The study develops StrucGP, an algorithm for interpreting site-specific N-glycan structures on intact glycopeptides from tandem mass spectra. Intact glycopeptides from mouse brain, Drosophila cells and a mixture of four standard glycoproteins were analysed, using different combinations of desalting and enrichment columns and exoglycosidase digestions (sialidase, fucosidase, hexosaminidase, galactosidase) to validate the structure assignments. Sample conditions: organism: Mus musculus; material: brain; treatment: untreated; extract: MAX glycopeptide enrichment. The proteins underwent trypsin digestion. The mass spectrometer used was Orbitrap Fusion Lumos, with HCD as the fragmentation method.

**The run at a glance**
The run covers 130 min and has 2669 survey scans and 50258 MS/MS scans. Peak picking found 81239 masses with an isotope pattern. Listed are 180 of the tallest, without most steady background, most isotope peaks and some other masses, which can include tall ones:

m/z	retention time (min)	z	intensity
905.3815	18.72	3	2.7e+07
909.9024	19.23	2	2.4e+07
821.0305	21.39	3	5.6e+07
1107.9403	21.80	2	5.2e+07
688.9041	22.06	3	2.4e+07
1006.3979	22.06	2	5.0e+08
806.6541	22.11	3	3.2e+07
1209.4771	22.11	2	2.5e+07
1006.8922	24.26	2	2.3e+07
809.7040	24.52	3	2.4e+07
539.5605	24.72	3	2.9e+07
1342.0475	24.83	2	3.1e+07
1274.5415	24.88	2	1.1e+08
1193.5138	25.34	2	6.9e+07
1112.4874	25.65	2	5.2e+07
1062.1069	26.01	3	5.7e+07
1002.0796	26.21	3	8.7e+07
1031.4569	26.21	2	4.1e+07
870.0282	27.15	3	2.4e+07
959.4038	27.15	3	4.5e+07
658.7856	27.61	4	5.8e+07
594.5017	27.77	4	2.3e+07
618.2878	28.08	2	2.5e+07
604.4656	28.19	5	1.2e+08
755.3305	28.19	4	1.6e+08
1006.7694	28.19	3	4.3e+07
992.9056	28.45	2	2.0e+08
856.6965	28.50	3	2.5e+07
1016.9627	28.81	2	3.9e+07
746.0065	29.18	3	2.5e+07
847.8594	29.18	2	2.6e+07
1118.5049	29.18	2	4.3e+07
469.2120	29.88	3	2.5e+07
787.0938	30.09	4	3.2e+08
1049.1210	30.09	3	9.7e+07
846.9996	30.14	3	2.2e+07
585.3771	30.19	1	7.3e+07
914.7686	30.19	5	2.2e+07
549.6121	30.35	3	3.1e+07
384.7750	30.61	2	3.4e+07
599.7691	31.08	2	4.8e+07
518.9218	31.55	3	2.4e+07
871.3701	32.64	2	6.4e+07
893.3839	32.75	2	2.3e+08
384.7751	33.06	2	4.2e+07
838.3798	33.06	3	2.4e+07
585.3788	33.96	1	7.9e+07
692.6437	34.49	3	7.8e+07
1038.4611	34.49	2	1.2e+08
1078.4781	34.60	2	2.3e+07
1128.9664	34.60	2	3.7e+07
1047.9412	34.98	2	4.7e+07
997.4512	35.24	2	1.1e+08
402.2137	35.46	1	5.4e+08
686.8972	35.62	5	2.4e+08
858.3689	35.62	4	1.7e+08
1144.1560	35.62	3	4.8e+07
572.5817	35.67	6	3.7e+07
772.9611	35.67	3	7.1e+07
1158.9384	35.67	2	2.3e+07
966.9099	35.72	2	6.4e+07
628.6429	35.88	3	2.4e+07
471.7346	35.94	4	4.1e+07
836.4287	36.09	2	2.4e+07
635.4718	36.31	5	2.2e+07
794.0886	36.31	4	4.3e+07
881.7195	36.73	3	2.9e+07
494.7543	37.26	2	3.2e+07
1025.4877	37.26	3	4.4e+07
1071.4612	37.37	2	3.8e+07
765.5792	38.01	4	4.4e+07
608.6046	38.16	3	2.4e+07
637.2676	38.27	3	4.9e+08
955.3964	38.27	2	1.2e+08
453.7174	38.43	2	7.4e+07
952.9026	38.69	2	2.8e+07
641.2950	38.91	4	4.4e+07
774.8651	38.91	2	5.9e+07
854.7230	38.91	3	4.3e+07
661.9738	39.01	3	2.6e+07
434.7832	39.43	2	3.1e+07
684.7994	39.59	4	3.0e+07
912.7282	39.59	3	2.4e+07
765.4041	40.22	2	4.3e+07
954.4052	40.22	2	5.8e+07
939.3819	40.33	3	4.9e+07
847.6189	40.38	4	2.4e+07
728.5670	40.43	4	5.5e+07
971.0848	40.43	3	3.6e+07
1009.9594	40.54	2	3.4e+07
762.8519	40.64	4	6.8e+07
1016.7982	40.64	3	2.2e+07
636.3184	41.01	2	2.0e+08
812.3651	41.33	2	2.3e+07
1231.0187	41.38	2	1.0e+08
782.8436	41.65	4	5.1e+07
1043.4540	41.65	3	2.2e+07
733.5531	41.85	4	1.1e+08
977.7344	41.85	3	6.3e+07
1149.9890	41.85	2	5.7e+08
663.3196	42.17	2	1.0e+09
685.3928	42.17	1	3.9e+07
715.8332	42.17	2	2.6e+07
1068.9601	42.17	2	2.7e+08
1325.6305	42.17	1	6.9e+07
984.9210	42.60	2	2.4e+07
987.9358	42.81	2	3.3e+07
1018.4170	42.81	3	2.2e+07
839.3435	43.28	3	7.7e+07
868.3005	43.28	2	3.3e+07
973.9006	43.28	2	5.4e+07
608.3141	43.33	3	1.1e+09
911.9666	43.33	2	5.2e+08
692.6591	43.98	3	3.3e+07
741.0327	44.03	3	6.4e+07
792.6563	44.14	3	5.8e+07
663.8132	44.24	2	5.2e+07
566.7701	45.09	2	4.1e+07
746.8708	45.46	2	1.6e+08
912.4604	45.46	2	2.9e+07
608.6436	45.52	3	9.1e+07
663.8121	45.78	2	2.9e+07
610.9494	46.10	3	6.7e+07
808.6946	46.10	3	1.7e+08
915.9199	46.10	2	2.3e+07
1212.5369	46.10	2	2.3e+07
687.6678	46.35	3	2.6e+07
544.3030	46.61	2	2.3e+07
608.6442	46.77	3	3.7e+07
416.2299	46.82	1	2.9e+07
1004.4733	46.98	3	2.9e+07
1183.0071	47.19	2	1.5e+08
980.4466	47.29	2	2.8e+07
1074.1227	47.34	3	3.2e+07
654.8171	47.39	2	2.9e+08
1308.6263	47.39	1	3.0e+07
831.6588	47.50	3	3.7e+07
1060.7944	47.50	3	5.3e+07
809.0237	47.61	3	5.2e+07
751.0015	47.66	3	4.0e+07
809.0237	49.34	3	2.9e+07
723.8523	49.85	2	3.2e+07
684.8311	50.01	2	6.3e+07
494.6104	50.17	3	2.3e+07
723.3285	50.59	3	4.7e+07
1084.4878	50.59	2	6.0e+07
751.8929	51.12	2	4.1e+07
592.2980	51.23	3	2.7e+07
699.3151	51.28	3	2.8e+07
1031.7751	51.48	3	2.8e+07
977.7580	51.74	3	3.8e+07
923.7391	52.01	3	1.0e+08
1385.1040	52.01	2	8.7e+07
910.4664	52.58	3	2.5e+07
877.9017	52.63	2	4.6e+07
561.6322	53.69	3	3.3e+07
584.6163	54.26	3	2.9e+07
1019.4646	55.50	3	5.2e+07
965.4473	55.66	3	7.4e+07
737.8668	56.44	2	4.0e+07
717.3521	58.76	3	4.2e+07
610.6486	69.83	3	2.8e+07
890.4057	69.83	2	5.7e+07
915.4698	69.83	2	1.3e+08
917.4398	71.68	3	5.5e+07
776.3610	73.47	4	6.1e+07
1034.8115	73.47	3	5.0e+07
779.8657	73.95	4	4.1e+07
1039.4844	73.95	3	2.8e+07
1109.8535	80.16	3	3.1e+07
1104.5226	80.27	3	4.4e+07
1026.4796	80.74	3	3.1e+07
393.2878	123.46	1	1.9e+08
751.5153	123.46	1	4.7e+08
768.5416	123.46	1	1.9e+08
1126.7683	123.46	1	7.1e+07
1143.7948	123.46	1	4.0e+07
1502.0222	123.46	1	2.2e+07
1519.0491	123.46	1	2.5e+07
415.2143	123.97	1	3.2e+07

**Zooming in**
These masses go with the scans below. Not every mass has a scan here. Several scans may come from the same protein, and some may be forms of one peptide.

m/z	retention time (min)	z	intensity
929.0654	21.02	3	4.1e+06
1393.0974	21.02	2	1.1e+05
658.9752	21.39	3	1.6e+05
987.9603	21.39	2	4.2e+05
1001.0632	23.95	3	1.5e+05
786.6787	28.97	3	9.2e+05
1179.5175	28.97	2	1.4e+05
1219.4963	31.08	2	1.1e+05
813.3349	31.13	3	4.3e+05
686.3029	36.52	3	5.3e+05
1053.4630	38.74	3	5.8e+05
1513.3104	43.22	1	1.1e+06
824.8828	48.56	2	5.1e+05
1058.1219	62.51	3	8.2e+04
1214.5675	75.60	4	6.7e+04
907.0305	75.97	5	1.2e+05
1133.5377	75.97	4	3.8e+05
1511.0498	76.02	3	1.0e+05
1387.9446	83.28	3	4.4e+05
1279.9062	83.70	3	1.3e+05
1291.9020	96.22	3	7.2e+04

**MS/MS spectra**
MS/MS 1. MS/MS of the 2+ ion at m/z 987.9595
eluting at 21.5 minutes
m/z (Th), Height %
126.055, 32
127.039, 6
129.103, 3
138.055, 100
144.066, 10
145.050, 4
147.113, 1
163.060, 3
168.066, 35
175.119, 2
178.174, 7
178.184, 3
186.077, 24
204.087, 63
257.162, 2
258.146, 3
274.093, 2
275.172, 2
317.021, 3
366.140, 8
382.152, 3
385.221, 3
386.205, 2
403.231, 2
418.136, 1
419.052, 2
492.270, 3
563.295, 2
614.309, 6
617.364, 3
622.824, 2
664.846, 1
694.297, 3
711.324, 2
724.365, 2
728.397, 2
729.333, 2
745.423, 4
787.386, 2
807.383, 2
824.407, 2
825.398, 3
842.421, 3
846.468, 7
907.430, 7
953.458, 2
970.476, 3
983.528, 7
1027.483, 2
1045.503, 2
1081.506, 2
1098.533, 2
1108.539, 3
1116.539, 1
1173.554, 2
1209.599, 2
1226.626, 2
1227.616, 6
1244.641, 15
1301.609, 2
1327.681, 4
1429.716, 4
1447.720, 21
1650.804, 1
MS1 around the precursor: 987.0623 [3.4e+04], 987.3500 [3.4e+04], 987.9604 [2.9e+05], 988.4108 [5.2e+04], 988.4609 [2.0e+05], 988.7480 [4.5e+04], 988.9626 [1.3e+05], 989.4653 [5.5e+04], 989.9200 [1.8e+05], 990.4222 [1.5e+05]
Putative IDs:
- FN[+730.2644]HTQTIQQK, fairly confident, 90%
From: Neuronal cell adhesion molecule (Nrcam, Q810U4) (or a close relative)
Fragment ions:
y1	147.113
y2	275.172
y3	403.231
y5	617.364
y6	745.423
y7	846.468
y8	983.528
y8++	492.270
b6	729.333
b7	842.421
b8	970.476
b9	1098.533
y1-H2O	129.103
y2-H2O	257.162
y2-NH3	258.146
y3-H2O	385.221
y3-NH3	386.205
y6-NH3	728.397
b3-NH3	382.152
b6-H2O	711.324
b7-H2O	824.407
b7-NH3	825.398
b8-NH3	953.458
b9-NH3	1081.506
HexNAc fragment	138.055
HexNAc fragment	144.066
HexNAc-2H2O	168.066
HexNAc-H2O	186.077
HexNAc	204.087
HexHexNAc	366.140
Y0++	622.824
Y1++	724.365
Y0	1244.641
Y1	1447.720
Y2	1650.804

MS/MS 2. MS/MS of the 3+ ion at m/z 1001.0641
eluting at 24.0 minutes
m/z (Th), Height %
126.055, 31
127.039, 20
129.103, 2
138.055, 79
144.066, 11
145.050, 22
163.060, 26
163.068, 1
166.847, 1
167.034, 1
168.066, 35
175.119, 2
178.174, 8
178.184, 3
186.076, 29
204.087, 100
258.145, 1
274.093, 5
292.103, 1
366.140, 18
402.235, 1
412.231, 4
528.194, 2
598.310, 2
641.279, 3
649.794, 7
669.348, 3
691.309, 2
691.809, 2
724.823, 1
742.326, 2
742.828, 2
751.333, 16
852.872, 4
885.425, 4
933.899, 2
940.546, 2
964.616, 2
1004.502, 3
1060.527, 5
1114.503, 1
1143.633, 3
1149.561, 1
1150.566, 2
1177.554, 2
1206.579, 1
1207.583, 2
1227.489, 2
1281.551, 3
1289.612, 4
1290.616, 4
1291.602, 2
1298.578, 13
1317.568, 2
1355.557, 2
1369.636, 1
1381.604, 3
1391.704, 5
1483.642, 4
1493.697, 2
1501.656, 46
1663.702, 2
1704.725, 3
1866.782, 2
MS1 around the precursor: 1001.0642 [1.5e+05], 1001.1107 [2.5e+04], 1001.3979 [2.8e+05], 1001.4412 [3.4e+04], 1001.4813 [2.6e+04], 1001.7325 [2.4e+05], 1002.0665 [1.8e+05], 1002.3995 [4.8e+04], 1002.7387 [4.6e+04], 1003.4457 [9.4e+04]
Putative IDs:
- SPNDSEAWHQK, glycosylated (about 1703 Da of glycan, composition uncertain), fairly confident, 90%
From: Pre-B-cell leukemia transcription factor-interacting protein 1 (Pbxip1, Q3TVI8)
Fragment ions:
y3	412.231
y4	598.310
y5	669.348
y7	885.425
y9	1114.503
y1-H2O	129.103
y2-NH3	258.145
HexNAc fragment	138.055
HexNAc fragment	144.066
HexNAc-2H2O	168.066
HexNAc-H2O	186.076
HexNAc	204.087
HexHexNAc	366.140
Hex2HexNAc	528.194
Y0++	649.794
Y1++	751.333
Y2++	852.872
Y3++	933.899
Y0	1298.578
Y1	1501.656
Y2	1704.725
Y3	1866.782

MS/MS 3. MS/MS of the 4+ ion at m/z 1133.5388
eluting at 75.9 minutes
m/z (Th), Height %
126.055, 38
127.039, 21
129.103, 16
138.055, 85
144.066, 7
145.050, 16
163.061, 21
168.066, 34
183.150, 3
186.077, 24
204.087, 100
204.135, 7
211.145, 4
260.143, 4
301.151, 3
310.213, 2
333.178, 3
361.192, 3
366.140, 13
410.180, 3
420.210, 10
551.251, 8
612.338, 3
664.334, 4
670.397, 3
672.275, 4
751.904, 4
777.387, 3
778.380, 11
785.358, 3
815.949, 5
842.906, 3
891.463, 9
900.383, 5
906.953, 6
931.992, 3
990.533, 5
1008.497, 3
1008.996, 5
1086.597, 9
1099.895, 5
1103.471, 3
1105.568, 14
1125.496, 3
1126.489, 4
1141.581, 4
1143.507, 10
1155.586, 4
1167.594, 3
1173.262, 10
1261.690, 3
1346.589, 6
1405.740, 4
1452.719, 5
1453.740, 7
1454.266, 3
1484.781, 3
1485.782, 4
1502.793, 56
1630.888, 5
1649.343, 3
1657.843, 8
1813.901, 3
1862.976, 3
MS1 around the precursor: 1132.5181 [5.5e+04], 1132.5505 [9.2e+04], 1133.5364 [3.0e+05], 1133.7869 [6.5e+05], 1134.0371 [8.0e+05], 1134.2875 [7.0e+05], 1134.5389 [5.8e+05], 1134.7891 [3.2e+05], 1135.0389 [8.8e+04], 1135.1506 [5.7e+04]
Putative IDs:
- NGTHFDIDKDPLVTMKPGSGTLVINIMSEGK carrying about 1216 Da of N-glycan of unsettled composition, fairly confident, 90%
From: Neuronal cell adhesion molecule (Nrcam, Q810U4)
Fragment ions:
y2	204.135
y3	333.178
y4	420.210
y5	551.251
y6	664.334
y7	778.380
y8	891.463
y9	990.533
y12	1261.690
y14	1405.740
y15	1502.793
y15++	751.904
y16	1630.888
y16++	815.949
y18	1862.976
y18++	931.992
y21++	1086.597
b4	410.180
b6	672.275
b7	785.358
b8	900.383
b10	1143.507
b13	1452.719
b14++	777.387
b15++	842.906
b16++	906.953
y1-H2O	129.103
y15-H2O	1484.781
b10-H2O	1125.496
b10-NH3	1126.489
HexNAc fragment	138.055
HexNAc fragment	144.066
HexNAc-2H2O	168.066
HexNAc-H2O	186.077
HexNAc	204.087
HexHexNAc	366.140
Y0+++	1105.568
Y1+++	1173.262
Y0++	1657.843
internal-PL-CO	183.150
internal-PL	211.145
internal-MK	260.143
internal-PLV	310.213
internal-TMK	361.192
internal-PLVTMK	670.397
y15-H2O isotope	1485.782

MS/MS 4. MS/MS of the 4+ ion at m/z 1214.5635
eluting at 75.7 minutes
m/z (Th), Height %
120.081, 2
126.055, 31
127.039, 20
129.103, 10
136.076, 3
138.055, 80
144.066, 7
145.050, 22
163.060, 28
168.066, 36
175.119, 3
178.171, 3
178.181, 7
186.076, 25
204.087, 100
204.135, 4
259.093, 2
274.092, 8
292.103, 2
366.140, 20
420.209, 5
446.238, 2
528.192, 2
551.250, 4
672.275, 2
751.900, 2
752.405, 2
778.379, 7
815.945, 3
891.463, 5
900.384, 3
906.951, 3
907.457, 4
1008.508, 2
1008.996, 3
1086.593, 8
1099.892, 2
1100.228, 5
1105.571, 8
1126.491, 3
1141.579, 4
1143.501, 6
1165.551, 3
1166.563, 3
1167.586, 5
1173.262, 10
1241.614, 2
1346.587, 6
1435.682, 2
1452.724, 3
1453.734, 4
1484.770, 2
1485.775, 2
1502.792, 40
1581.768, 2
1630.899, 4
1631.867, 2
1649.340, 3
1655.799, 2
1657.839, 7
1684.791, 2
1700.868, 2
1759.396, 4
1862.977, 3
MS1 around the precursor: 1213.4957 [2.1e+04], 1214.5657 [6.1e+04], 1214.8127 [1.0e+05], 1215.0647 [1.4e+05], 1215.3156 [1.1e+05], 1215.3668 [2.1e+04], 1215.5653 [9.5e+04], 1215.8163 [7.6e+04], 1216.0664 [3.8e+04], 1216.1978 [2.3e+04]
Putative IDs:
- NGTHFDIDKDPLVTMKPGSGTLVINIMSEGK with an N-glycan of about 1541 Da, composition not settled, fairly confident, 90%
From: Neuronal cell adhesion molecule (Nrcam, Q810U4)
Fragment ions:
y2	204.135
y4	420.209
y5	551.250
y7	778.379
y8	891.463
y8++	446.238
y15	1502.792
y15++	751.900
y16	1630.899
y16++	815.945
y18	1862.977
y21++	1086.593
b6	672.275
b8	900.384
b10	1143.501
b13	1452.724
b15	1684.791
b16++	906.951
y1-H2O	129.103
y15-H2O	1484.770
y15-NH3	1485.775
b10-NH3	1126.491
b13-NH3	1435.682
HexNAc fragment	138.055
HexNAc fragment	144.066
HexNAc-2H2O	168.066
HexNAc-H2O	186.076
HexNAc	204.087
HexHexNAc	366.140
Hex2HexNAc	528.192
Y0+++	1105.571
Y1+++	1173.262
Y0++	1657.839
Y1++	1759.396
imm F	120.081
y15++ isotope	752.405
b16++ isotope	907.457
b13 isotope	1453.734

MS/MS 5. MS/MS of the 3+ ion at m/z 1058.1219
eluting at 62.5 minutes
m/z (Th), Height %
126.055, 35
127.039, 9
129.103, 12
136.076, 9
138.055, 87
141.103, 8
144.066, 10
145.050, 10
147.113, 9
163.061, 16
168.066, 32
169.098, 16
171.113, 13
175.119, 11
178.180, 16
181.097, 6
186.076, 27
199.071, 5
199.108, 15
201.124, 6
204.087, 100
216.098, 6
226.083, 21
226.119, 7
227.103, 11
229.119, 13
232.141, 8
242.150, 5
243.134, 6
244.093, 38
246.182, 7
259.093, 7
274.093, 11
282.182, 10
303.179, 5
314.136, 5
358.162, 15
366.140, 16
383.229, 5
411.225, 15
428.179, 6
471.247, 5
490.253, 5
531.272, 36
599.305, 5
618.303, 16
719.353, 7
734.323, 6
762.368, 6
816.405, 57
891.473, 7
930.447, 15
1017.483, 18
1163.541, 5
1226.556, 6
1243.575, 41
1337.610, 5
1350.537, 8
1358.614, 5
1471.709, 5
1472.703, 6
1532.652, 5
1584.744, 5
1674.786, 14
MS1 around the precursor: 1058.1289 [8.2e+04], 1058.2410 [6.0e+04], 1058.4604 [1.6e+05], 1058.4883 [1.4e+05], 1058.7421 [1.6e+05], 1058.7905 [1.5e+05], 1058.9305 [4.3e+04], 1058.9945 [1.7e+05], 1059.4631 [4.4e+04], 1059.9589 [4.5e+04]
Putative IDs:
- VEELQYMGDESSANSSSDPESNPTSPMAGR, confident, 99%
From: La-related protein 6 (Larp6, Q8BN59)
Fragment ions:
y1	175.119
y2	232.141
y3	303.179
y5	531.272
y6	618.303
y7	719.353
y8	816.405
y9	930.447
y10	1017.483
y12	1243.575
y13	1358.614
b2	229.119
b3	358.162
b4	471.247
b5	599.305
b6	762.368
y12-NH3	1226.556
a2	201.124
internal-PES	314.136
internal-PESN	428.179
imm Y	136.076

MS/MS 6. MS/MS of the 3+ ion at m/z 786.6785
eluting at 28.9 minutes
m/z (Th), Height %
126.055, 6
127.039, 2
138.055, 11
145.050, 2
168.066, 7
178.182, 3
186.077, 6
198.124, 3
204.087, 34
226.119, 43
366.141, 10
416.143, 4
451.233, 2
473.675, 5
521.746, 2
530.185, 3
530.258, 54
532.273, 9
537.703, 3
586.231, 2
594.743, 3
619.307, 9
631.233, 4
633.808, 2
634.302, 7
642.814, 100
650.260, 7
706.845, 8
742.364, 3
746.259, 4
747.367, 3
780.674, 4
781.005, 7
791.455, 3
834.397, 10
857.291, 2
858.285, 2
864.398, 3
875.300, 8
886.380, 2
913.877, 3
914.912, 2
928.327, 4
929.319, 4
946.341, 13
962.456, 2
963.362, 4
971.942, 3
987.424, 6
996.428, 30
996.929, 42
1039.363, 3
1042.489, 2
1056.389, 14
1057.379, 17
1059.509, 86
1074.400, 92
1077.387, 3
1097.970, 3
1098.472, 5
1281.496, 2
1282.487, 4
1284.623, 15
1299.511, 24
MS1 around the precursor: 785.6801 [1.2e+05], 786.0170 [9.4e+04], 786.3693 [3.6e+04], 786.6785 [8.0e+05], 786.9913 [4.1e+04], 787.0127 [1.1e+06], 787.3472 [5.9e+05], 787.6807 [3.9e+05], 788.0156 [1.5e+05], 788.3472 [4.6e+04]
Putative IDs:
- DGGGENTDEAQPQPQSQSPSSNK, confident, 99%
From: Serine/threonine-protein phosphatase 2A 56 kDa regulatory subunit (Ppp2r5d, Q7TNL5)
Fragment ions:
y5	532.273
y6	619.307
y7	747.367
y8	834.397
y9	962.456
y10	1059.509
y10++	530.258
y12	1284.623
y12++	642.814
y13++	706.845
y14++	742.364
y16++	864.398
y18++	971.942
b5	416.143
b6	530.185
b7	631.233
b8	746.259
b9	875.300
b10	946.341
b11	1074.400
b13	1299.511
y10-NH3	1042.489
y10-NH3++	521.746
y12-H2O++	633.808
y12-NH3++	634.302
b9-H2O	857.291
b9-NH3	858.285
b10-H2O	928.327
b10-NH3	929.319
b11-H2O	1056.389
b11-NH3	1057.379
b13-H2O	1281.496
b13-NH3	1282.487
precursor-H2O+++	780.674
precursor-NH3+++	781.005
internal-QP-CO	198.124
internal-QP	226.119
internal-QPQP	451.233

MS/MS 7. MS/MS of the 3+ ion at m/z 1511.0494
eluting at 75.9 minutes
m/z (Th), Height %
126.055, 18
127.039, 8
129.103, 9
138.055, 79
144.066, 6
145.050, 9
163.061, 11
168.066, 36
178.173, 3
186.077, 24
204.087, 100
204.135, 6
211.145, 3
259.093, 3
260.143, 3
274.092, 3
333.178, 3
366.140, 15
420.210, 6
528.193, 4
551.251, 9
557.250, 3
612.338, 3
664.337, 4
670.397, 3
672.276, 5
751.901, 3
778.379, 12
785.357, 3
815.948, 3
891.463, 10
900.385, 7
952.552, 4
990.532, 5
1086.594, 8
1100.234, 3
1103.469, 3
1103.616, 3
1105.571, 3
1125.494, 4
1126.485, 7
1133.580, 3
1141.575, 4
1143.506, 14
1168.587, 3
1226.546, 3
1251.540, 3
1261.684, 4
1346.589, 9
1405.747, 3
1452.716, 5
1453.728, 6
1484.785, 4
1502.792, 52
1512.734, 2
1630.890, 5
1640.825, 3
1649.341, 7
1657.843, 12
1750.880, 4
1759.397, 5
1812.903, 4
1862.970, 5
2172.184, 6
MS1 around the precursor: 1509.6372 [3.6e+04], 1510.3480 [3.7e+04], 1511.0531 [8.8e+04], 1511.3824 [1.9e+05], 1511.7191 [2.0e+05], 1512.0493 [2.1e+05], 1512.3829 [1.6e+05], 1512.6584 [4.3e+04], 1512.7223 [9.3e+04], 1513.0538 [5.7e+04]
Putative IDs:
- NGTHFDIDKDPLVTMKPGSGTLVINIMSEGK, glycosylated (about 1216 Da of glycan, composition uncertain), fairly confident, 90%
From: Neuronal cell adhesion molecule (Nrcam, Q810U4)
Fragment ions:
y2	204.135
y3	333.178
y4	420.210
y5	551.251
y6	664.337
y7	778.379
y8	891.463
y9	990.532
y10	1103.616
y12	1261.684
y14	1405.747
y15	1502.792
y15++	751.901
y16	1630.890
y16++	815.948
y18	1862.970
y21	2172.184
y21++	1086.594
b5	557.250
b6	672.276
b7	785.357
b8	900.385
b10	1143.506
b13	1452.716
b16	1812.903
y1-H2O	129.103
y15-H2O	1484.785
b10-H2O	1125.494
b10-NH3	1126.485
HexNAc fragment	138.055
HexNAc fragment	144.066
HexNAc-2H2O	168.066
HexNAc-H2O	186.077
HexNAc	204.087
HexHexNAc	366.140
Hex2HexNAc	528.193
Y0+++	1105.571
Y0++	1657.843
Y1++	1759.397
internal-PL	211.145
internal-MK	260.143
internal-PLVTMK	670.397
b13 isotope	1453.728

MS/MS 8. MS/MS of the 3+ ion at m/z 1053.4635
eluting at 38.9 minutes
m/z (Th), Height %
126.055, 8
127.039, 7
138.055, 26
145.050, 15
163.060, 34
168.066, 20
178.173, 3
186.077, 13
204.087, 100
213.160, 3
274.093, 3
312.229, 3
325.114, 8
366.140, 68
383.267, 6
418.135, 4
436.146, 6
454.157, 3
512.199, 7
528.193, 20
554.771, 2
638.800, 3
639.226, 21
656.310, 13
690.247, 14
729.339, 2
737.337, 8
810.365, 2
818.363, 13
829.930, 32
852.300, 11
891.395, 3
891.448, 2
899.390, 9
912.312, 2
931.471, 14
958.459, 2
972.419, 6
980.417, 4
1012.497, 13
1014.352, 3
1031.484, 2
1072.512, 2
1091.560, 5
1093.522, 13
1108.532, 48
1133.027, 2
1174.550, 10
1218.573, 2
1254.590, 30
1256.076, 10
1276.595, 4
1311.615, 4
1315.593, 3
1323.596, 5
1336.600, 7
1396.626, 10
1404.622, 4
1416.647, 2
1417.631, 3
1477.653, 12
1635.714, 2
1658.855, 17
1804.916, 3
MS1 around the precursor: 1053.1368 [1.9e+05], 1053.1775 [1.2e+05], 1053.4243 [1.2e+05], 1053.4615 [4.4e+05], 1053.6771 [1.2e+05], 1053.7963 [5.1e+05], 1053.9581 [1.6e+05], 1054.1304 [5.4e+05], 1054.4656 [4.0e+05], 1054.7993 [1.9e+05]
Putative IDs:
- VQHC[+57.0215]HYC[+57.0215]GGSGM[+15.9949]ETINTGPFVMRSTC[+57.0215]R, doubtful, 20%
- QC[+57.0215]ENTEGGYRC[+57.0215]IC[+57.0215]AEGYKQM[+15.9949]EGIC[+57.0215]VK picked at isotope +2, doubtful, 15%
The fragments do not clearly separate these candidates.
Fragment ions (top candidate):
y6	810.365
y11	1311.615
y11++	656.310
y16++	958.459

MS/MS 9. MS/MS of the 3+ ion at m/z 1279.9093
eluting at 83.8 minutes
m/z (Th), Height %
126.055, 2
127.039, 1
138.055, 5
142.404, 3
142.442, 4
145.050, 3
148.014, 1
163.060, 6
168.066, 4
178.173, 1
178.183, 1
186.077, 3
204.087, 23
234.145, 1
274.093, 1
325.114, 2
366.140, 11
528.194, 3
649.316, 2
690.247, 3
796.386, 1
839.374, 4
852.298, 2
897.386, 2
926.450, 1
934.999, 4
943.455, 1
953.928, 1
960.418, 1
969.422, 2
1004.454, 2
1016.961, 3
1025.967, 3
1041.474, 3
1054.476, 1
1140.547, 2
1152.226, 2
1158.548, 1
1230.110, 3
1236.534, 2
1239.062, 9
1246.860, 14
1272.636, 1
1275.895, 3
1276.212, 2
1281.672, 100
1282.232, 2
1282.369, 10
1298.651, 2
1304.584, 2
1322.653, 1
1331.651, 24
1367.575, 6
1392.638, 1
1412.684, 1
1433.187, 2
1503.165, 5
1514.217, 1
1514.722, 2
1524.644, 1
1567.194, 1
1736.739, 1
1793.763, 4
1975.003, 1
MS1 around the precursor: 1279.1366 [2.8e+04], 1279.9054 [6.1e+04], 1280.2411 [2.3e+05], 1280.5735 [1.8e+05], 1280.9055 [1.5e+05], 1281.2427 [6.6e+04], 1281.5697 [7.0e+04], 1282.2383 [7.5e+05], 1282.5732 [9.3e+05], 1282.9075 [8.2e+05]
Putative IDs:
- IQFGGANVSGFQIVDYDDSLVSK, glycosylated (about 1379 Da of glycan, composition uncertain), fairly confident, 90%
From: Glutamate receptor 2 (Gria2, P23819)
Fragment ions:
y2	234.145
y8	926.450
y9	1041.474
y10	1140.547
y17++	943.455
HexNAc fragment	138.055
HexNAc-2H2O	168.066
HexNAc-H2O	186.077
HexNAc	204.087
HexHexNAc	366.140
Hex2HexNAc	528.194
Y0++	1230.110
Y1++	1331.651
Y2++	1433.187
Y3++	1514.217
Y3++ isotope	1514.722

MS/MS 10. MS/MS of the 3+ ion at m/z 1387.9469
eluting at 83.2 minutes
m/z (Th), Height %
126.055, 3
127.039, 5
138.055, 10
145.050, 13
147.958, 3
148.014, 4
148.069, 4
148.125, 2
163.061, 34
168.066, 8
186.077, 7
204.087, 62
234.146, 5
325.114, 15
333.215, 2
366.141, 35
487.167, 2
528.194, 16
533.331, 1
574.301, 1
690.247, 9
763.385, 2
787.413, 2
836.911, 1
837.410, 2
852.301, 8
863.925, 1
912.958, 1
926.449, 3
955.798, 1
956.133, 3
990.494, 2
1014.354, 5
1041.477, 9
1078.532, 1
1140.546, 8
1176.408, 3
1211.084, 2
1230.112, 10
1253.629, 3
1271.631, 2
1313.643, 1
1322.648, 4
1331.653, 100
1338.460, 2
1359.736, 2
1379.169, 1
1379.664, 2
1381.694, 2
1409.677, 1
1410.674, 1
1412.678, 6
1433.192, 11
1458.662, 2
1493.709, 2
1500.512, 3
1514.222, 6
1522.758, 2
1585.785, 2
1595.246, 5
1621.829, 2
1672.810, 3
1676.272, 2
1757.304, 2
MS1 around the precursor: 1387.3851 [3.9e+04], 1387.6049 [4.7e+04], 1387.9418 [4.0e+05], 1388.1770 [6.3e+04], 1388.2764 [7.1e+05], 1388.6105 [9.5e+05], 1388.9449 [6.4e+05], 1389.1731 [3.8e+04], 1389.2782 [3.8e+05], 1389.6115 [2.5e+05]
Putative IDs:
- IQFGGANVSGFQIVDYDDSLVSK plus an N-glycan near 1703 Da; its composition is open, fairly confident, 90%
From: Glutamate receptor 2 (Gria2, P23819)
Fragment ions:
y2	234.146
y3	333.215
y5	533.331
y7	763.385
y8	926.449
y9	1041.477
y10	1140.546
y11	1253.629
y12	1381.694
y14	1585.785
y15	1672.810
y15++	836.911
b6	574.301
b8	787.413
b11	1078.532
HexNAc fragment	138.055
HexNAc-2H2O	168.066
HexNAc-H2O	186.077
HexNAc	204.087
HexHexNAc	366.141
Hex2HexNAc	528.194
Y2+++	955.798
Y0++	1230.112
Y1++	1331.653
Y2++	1433.192
Y3++	1514.222
Y4++	1595.246
Y5++	1676.272
y15++ isotope	837.410
Y2+++ isotope	956.133

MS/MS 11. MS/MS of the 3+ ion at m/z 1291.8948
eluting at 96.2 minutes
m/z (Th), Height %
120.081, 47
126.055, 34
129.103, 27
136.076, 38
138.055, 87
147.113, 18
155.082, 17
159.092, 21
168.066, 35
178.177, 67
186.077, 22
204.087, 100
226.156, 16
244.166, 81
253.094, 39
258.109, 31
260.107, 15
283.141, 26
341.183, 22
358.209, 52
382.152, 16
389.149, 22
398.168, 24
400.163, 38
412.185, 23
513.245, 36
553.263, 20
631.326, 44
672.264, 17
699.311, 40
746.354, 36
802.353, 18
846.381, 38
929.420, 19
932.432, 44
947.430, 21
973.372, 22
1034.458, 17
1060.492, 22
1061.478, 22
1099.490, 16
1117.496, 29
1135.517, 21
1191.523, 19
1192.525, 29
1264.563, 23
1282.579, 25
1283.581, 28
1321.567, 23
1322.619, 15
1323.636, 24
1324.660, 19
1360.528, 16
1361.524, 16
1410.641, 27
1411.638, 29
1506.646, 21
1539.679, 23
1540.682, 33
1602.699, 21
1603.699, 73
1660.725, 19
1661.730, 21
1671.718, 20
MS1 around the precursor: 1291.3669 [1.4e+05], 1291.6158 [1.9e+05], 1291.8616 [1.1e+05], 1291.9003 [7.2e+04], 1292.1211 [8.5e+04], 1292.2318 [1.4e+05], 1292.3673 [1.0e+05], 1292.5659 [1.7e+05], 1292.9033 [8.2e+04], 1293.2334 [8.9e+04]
Putative IDs:
- HDFIGEFTSTFQEMQEGTANPGQEMQ[+0.9840]WDC[+57.0215]INPK, fairly confident, 85%
- HDFIGEFTSTFQEMQEGTANPGQ[+0.9840]EMQWDC[+57.0215]INPK, doubtful, 10%
The site of the modification is ambiguous.
From: Copine-6 (Cpne6, Q9Z140)
Fragment ions (top candidate):
y1	147.113
y2	244.166
y3	358.209
y5	631.326
y6	746.354
y7	932.432
y8	1061.478
y9	1192.525
y10	1321.567
y12	1506.646
y13	1603.699
y13++	802.353
b2	253.094
b3	400.163
b4	513.245
b6	699.311
b7	846.381
b8	947.430
b9	1034.458
b10	1135.517
b11	1282.579
b12	1410.641
b13	1539.679
y1-H2O	129.103
y2-H2O	226.156
y3-NH3	341.183
b3-H2O	382.152
b8-H2O	929.420
b10-H2O	1117.496
b11-H2O	1264.563
internal-PG	155.082
internal-QE	258.109
internal-MQ	260.107
internal-ANP	283.141
internal-QEM	389.149
internal-PGQE	412.185
internal-PGQEMQ[+0.9840]	672.264
imm F	120.081
imm W	159.092
b11 isotope	1283.581
b12 isotope	1411.638
b13 isotope	1540.682

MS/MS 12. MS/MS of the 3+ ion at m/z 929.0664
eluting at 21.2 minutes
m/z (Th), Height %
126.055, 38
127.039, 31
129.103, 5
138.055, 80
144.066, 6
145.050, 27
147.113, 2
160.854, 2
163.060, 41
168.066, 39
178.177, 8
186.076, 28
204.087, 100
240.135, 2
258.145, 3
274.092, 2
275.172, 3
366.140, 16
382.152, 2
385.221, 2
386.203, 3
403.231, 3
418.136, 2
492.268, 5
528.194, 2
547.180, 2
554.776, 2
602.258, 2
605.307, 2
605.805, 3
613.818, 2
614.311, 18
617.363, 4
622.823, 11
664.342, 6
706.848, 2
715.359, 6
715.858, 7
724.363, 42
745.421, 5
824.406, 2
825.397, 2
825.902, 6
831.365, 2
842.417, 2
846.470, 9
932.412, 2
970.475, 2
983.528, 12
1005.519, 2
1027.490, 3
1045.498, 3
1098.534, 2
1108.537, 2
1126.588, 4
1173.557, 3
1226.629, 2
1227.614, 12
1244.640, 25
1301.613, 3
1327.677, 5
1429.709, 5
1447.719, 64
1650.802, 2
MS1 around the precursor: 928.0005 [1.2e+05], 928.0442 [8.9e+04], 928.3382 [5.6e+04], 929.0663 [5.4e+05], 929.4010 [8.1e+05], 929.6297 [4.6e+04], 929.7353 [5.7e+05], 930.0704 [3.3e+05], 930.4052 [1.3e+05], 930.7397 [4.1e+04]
Putative IDs:
- FN[+1540.5285]HTQTIQQK, fairly confident, 90%
From: Neuronal cell adhesion molecule (Nrcam, Q810U4) (or a close relative)
Fragment ions:
y1	147.113
y2	275.172
y3	403.231
y5	617.363
y6	745.421
y7	846.470
y8	983.528
y8++	492.268
b7	842.417
b8	970.475
b9	1098.534
y1-H2O	129.103
y2-NH3	258.145
y3-H2O	385.221
y3-NH3	386.203
b3-NH3	382.152
b7-H2O	824.406
b7-NH3	825.397
HexNAc fragment	138.055
HexNAc fragment	144.066
HexNAc-2H2O	168.066
HexNAc-H2O	186.076
HexNAc	204.087
HexHexNAc	366.140
Hex2HexNAc	528.194
Y0++	622.823
Y1++	724.363
Y2++	825.902
Y0	1244.640
Y1	1447.719
Y2	1650.802

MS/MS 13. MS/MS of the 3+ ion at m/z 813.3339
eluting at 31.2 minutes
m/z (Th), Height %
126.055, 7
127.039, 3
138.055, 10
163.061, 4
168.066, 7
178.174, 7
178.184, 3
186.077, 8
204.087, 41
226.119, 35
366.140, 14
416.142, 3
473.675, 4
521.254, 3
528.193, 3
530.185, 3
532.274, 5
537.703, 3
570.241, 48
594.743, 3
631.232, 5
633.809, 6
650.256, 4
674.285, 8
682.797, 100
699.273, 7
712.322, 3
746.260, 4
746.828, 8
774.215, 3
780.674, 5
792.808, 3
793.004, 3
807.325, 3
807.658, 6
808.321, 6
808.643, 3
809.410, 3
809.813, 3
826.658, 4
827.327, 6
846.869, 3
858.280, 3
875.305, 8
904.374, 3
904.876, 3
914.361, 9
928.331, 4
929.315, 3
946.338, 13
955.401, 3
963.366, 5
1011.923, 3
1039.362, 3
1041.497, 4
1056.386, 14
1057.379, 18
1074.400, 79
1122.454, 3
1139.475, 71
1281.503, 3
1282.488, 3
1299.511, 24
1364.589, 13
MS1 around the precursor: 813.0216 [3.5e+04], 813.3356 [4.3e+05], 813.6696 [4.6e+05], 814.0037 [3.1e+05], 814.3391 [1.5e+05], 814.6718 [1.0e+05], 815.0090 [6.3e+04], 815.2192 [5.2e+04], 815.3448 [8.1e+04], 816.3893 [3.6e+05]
Compared with scan 6, the neutral mass is about 79.97 Da heavier. The peaks in common include scan 6's b6, b7, b8, b9, b10, b11, b13 and y5. Moved by the same mass, divided by the ion's charge: scan 6's y6 to 699.273, y7 to 827.327, y8 to 914.361, y10 to 1139.475, y10++ to 570.241.
Putative IDs:
- DGGGENTDEAQPQPQSQS[+79.9663]PSSNK, fairly confident, 95%
From: Serine/threonine-protein phosphatase 2A 56 kDa regulatory subunit (Ppp2r5d, Q7TNL5)
Fragment ions:
y5	532.274
y6	699.273
y7	827.327
y8	914.361
y10	1139.475
y10++	570.241
y12	1364.589
y12++	682.797
y13++	746.828
y15++	846.869
y16++	904.374
y18++	1011.923
b5	416.142
b6	530.185
b7	631.232
b8	746.260
b9	875.305
b10	946.338
b11	1074.400
b13	1299.511
y10-H3PO4	1041.497
y10-NH3	1122.454
y10-H3PO4++	521.254
y12-H3PO4++	633.809
y12-NH3++	674.285
b9-NH3	858.280
b10-H2O	928.331
b10-NH3	929.315
b11-H2O	1056.386
b11-NH3	1057.379
b13-H2O	1281.503
b13-NH3	1282.488
precursor-H3PO4+++	780.674
precursor-H2O+++	807.325
precursor-NH3+++	807.658
internal-QP	226.119
y16++ isotope	904.876

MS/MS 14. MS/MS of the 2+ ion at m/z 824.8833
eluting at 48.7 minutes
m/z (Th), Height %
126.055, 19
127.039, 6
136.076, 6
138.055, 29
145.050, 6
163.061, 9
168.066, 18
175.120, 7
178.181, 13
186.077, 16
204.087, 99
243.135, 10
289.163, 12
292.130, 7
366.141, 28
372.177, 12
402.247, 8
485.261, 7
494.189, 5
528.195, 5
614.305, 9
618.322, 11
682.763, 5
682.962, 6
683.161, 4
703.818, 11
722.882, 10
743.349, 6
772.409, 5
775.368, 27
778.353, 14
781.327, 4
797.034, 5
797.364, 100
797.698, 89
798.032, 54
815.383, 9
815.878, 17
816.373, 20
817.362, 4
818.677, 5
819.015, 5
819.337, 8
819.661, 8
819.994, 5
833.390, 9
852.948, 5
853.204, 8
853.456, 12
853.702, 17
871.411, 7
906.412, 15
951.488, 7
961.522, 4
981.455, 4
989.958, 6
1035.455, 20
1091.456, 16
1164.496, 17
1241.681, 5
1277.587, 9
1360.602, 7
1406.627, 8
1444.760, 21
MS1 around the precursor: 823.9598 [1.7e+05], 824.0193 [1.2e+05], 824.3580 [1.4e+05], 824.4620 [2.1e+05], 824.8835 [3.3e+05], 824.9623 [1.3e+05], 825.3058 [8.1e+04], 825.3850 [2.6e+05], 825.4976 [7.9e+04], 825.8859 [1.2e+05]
Putative IDs:
- IEELEEQC[+57.0215]SEINR, confident, 99%
From: Homer protein homolog 2 (Homer2, Q9QWW1)
Fragment ions:
y1	175.120
y2	289.163
y3	402.247
y5	618.322
y6	778.353
y7	906.412
y8	1035.455
y9	1164.496
y10	1277.587
y11	1406.627
y11++	703.818
b2	243.135
b3	372.177
b4	485.261
b5	614.305
b6	743.349
b7	871.411
b11	1360.602
precursor-H2O++	815.878
precursor-NH3++	816.373

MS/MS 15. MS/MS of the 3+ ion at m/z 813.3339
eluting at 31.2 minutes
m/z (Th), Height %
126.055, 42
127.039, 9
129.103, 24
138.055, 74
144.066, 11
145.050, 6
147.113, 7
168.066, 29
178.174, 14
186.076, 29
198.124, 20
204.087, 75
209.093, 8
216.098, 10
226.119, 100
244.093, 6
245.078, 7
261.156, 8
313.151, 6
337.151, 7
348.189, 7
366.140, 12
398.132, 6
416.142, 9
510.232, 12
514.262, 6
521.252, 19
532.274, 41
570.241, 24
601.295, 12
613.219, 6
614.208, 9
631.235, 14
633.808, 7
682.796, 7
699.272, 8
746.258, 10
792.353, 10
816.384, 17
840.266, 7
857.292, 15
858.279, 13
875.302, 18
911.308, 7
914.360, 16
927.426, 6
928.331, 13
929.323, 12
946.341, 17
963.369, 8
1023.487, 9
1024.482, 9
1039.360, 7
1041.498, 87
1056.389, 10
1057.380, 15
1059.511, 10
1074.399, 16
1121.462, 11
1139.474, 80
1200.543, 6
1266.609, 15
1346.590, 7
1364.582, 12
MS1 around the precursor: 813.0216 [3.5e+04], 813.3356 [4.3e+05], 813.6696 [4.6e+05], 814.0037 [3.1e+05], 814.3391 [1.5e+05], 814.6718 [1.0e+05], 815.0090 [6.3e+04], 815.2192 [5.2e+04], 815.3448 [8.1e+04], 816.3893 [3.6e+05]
The same precursor as scan 13 and at about the same time. Recurring here: scan 13's b11, y5, y6, y8, y10, y10++, y12 and y12++.
Putative IDs:
- DGGGENTDEAQPQPQSQS[+79.9663]PSSNK, confident, 99%
From: Serine/threonine-protein phosphatase 2A 56 kDa regulatory subunit (Ppp2r5d, Q7TNL5)
Fragment ions:
y1	147.113
y2	261.156
y3	348.189
y5	532.274
y6	699.272
y8	914.360
y10	1139.474
y10++	570.241
y12	1364.582
y12++	682.796
b5	416.142
b7	631.235
b8	746.258
b9	875.302
b10	946.341
b11	1074.399
y1-H2O	129.103
y5-H2O	514.262
y6-H3PO4	601.295
y8-H3PO4	816.384
y10-H3PO4	1041.498
y10-H2O	1121.462
y10-H3PO4++	521.252
y12-H3PO4	1266.609
y12-H3PO4++	633.808
b5-H2O	398.132
b7-H2O	613.219
b7-NH3	614.208
b9-H2O	857.292
b9-NH3	858.279
b10-H2O	928.331
b11-H2O	1056.389
b11-NH3	1057.380
internal-QP-CO	198.124
internal-NT	216.098
internal-QP	226.119
internal-EN	244.093
internal-DE	245.078
internal-PQS	313.151

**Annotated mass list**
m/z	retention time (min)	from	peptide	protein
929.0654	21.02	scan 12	FN[+1540.5285]HTQTIQQK	Nrcam (or a close relative)
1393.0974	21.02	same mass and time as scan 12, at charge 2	FN[+1540.5285]HTQTIQQK	Nrcam (or a close relative)
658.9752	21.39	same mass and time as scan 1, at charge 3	FN[+730.2644]HTQTIQQK	Nrcam (or a close relative)
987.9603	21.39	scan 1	FN[+730.2644]HTQTIQQK	Nrcam (or a close relative)
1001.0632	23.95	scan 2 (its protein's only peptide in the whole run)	SPNDSEAWHQK with an N-glycan of about 1703 Da, composition not settled	Pbxip1 (rests on one peptide)
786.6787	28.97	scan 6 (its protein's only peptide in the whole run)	DGGGENTDEAQPQPQSQSPSSNK	Ppp2r5d (rests on one peptide)
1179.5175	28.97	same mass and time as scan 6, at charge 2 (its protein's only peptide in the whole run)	DGGGENTDEAQPQPQSQSPSSNK	Ppp2r5d (rests on one peptide)
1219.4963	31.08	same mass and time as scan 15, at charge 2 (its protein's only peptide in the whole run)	DGGGENTDEAQPQPQSQS[+79.9663]PSSNK	Ppp2r5d (rests on one peptide)
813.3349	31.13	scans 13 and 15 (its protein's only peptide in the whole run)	DGGGENTDEAQPQPQSQS[+79.9663]PSSNK	Ppp2r5d (rests on one peptide)
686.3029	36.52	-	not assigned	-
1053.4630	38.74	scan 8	VQHC[+57.0215]HYC[+57.0215]GGSGM[+15.9949]ETINTGPFVMRSTC[+57.0215]R (only a guess)	-
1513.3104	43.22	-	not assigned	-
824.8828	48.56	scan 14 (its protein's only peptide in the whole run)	IEELEEQC[+57.0215]SEINR	Homer2 (rests on one peptide)
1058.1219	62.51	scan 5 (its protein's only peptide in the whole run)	VEELQYMGDESSANSSSDPESNPTSPMAGR	Larp6 (rests on one peptide)
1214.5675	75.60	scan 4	NGTHFDIDKDPLVTMKPGSGTLVINIMSEGK with an N-glycan of about 1541 Da, composition not settled	Nrcam
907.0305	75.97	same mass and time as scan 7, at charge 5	NGTHFDIDKDPLVTMKPGSGTLVINIMSEGK carrying about 1216 Da of N-glycan of unsettled composition	Nrcam
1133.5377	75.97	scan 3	NGTHFDIDKDPLVTMKPGSGTLVINIMSEGK carrying about 1216 Da of N-glycan of unsettled composition	Nrcam
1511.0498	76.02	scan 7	NGTHFDIDKDPLVTMKPGSGTLVINIMSEGK carrying about 1216 Da of N-glycan of unsettled composition	Nrcam
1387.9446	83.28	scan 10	IQFGGANVSGFQIVDYDDSLVSK, glycosylated (about 1703 Da of glycan, composition uncertain)	Gria2
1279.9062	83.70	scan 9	IQFGGANVSGFQIVDYDDSLVSK, glycosylated (about 1379 Da of glycan, composition uncertain)	Gria2
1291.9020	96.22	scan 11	HDFIGEFTSTFQEMQEGTANPGQEMQ[+0.9840]WDC[+57.0215]INPK (site uncertain)	Cpne6

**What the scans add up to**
- Scans 1, 3, 4, 7 and 12: 2 peptides of Neuronal cell adhesion molecule (Nrcam, Q810U4). These scans cover residues 77-107 and 216-225 of its 1256 residues. 1 of the peptides could also come from a close relative.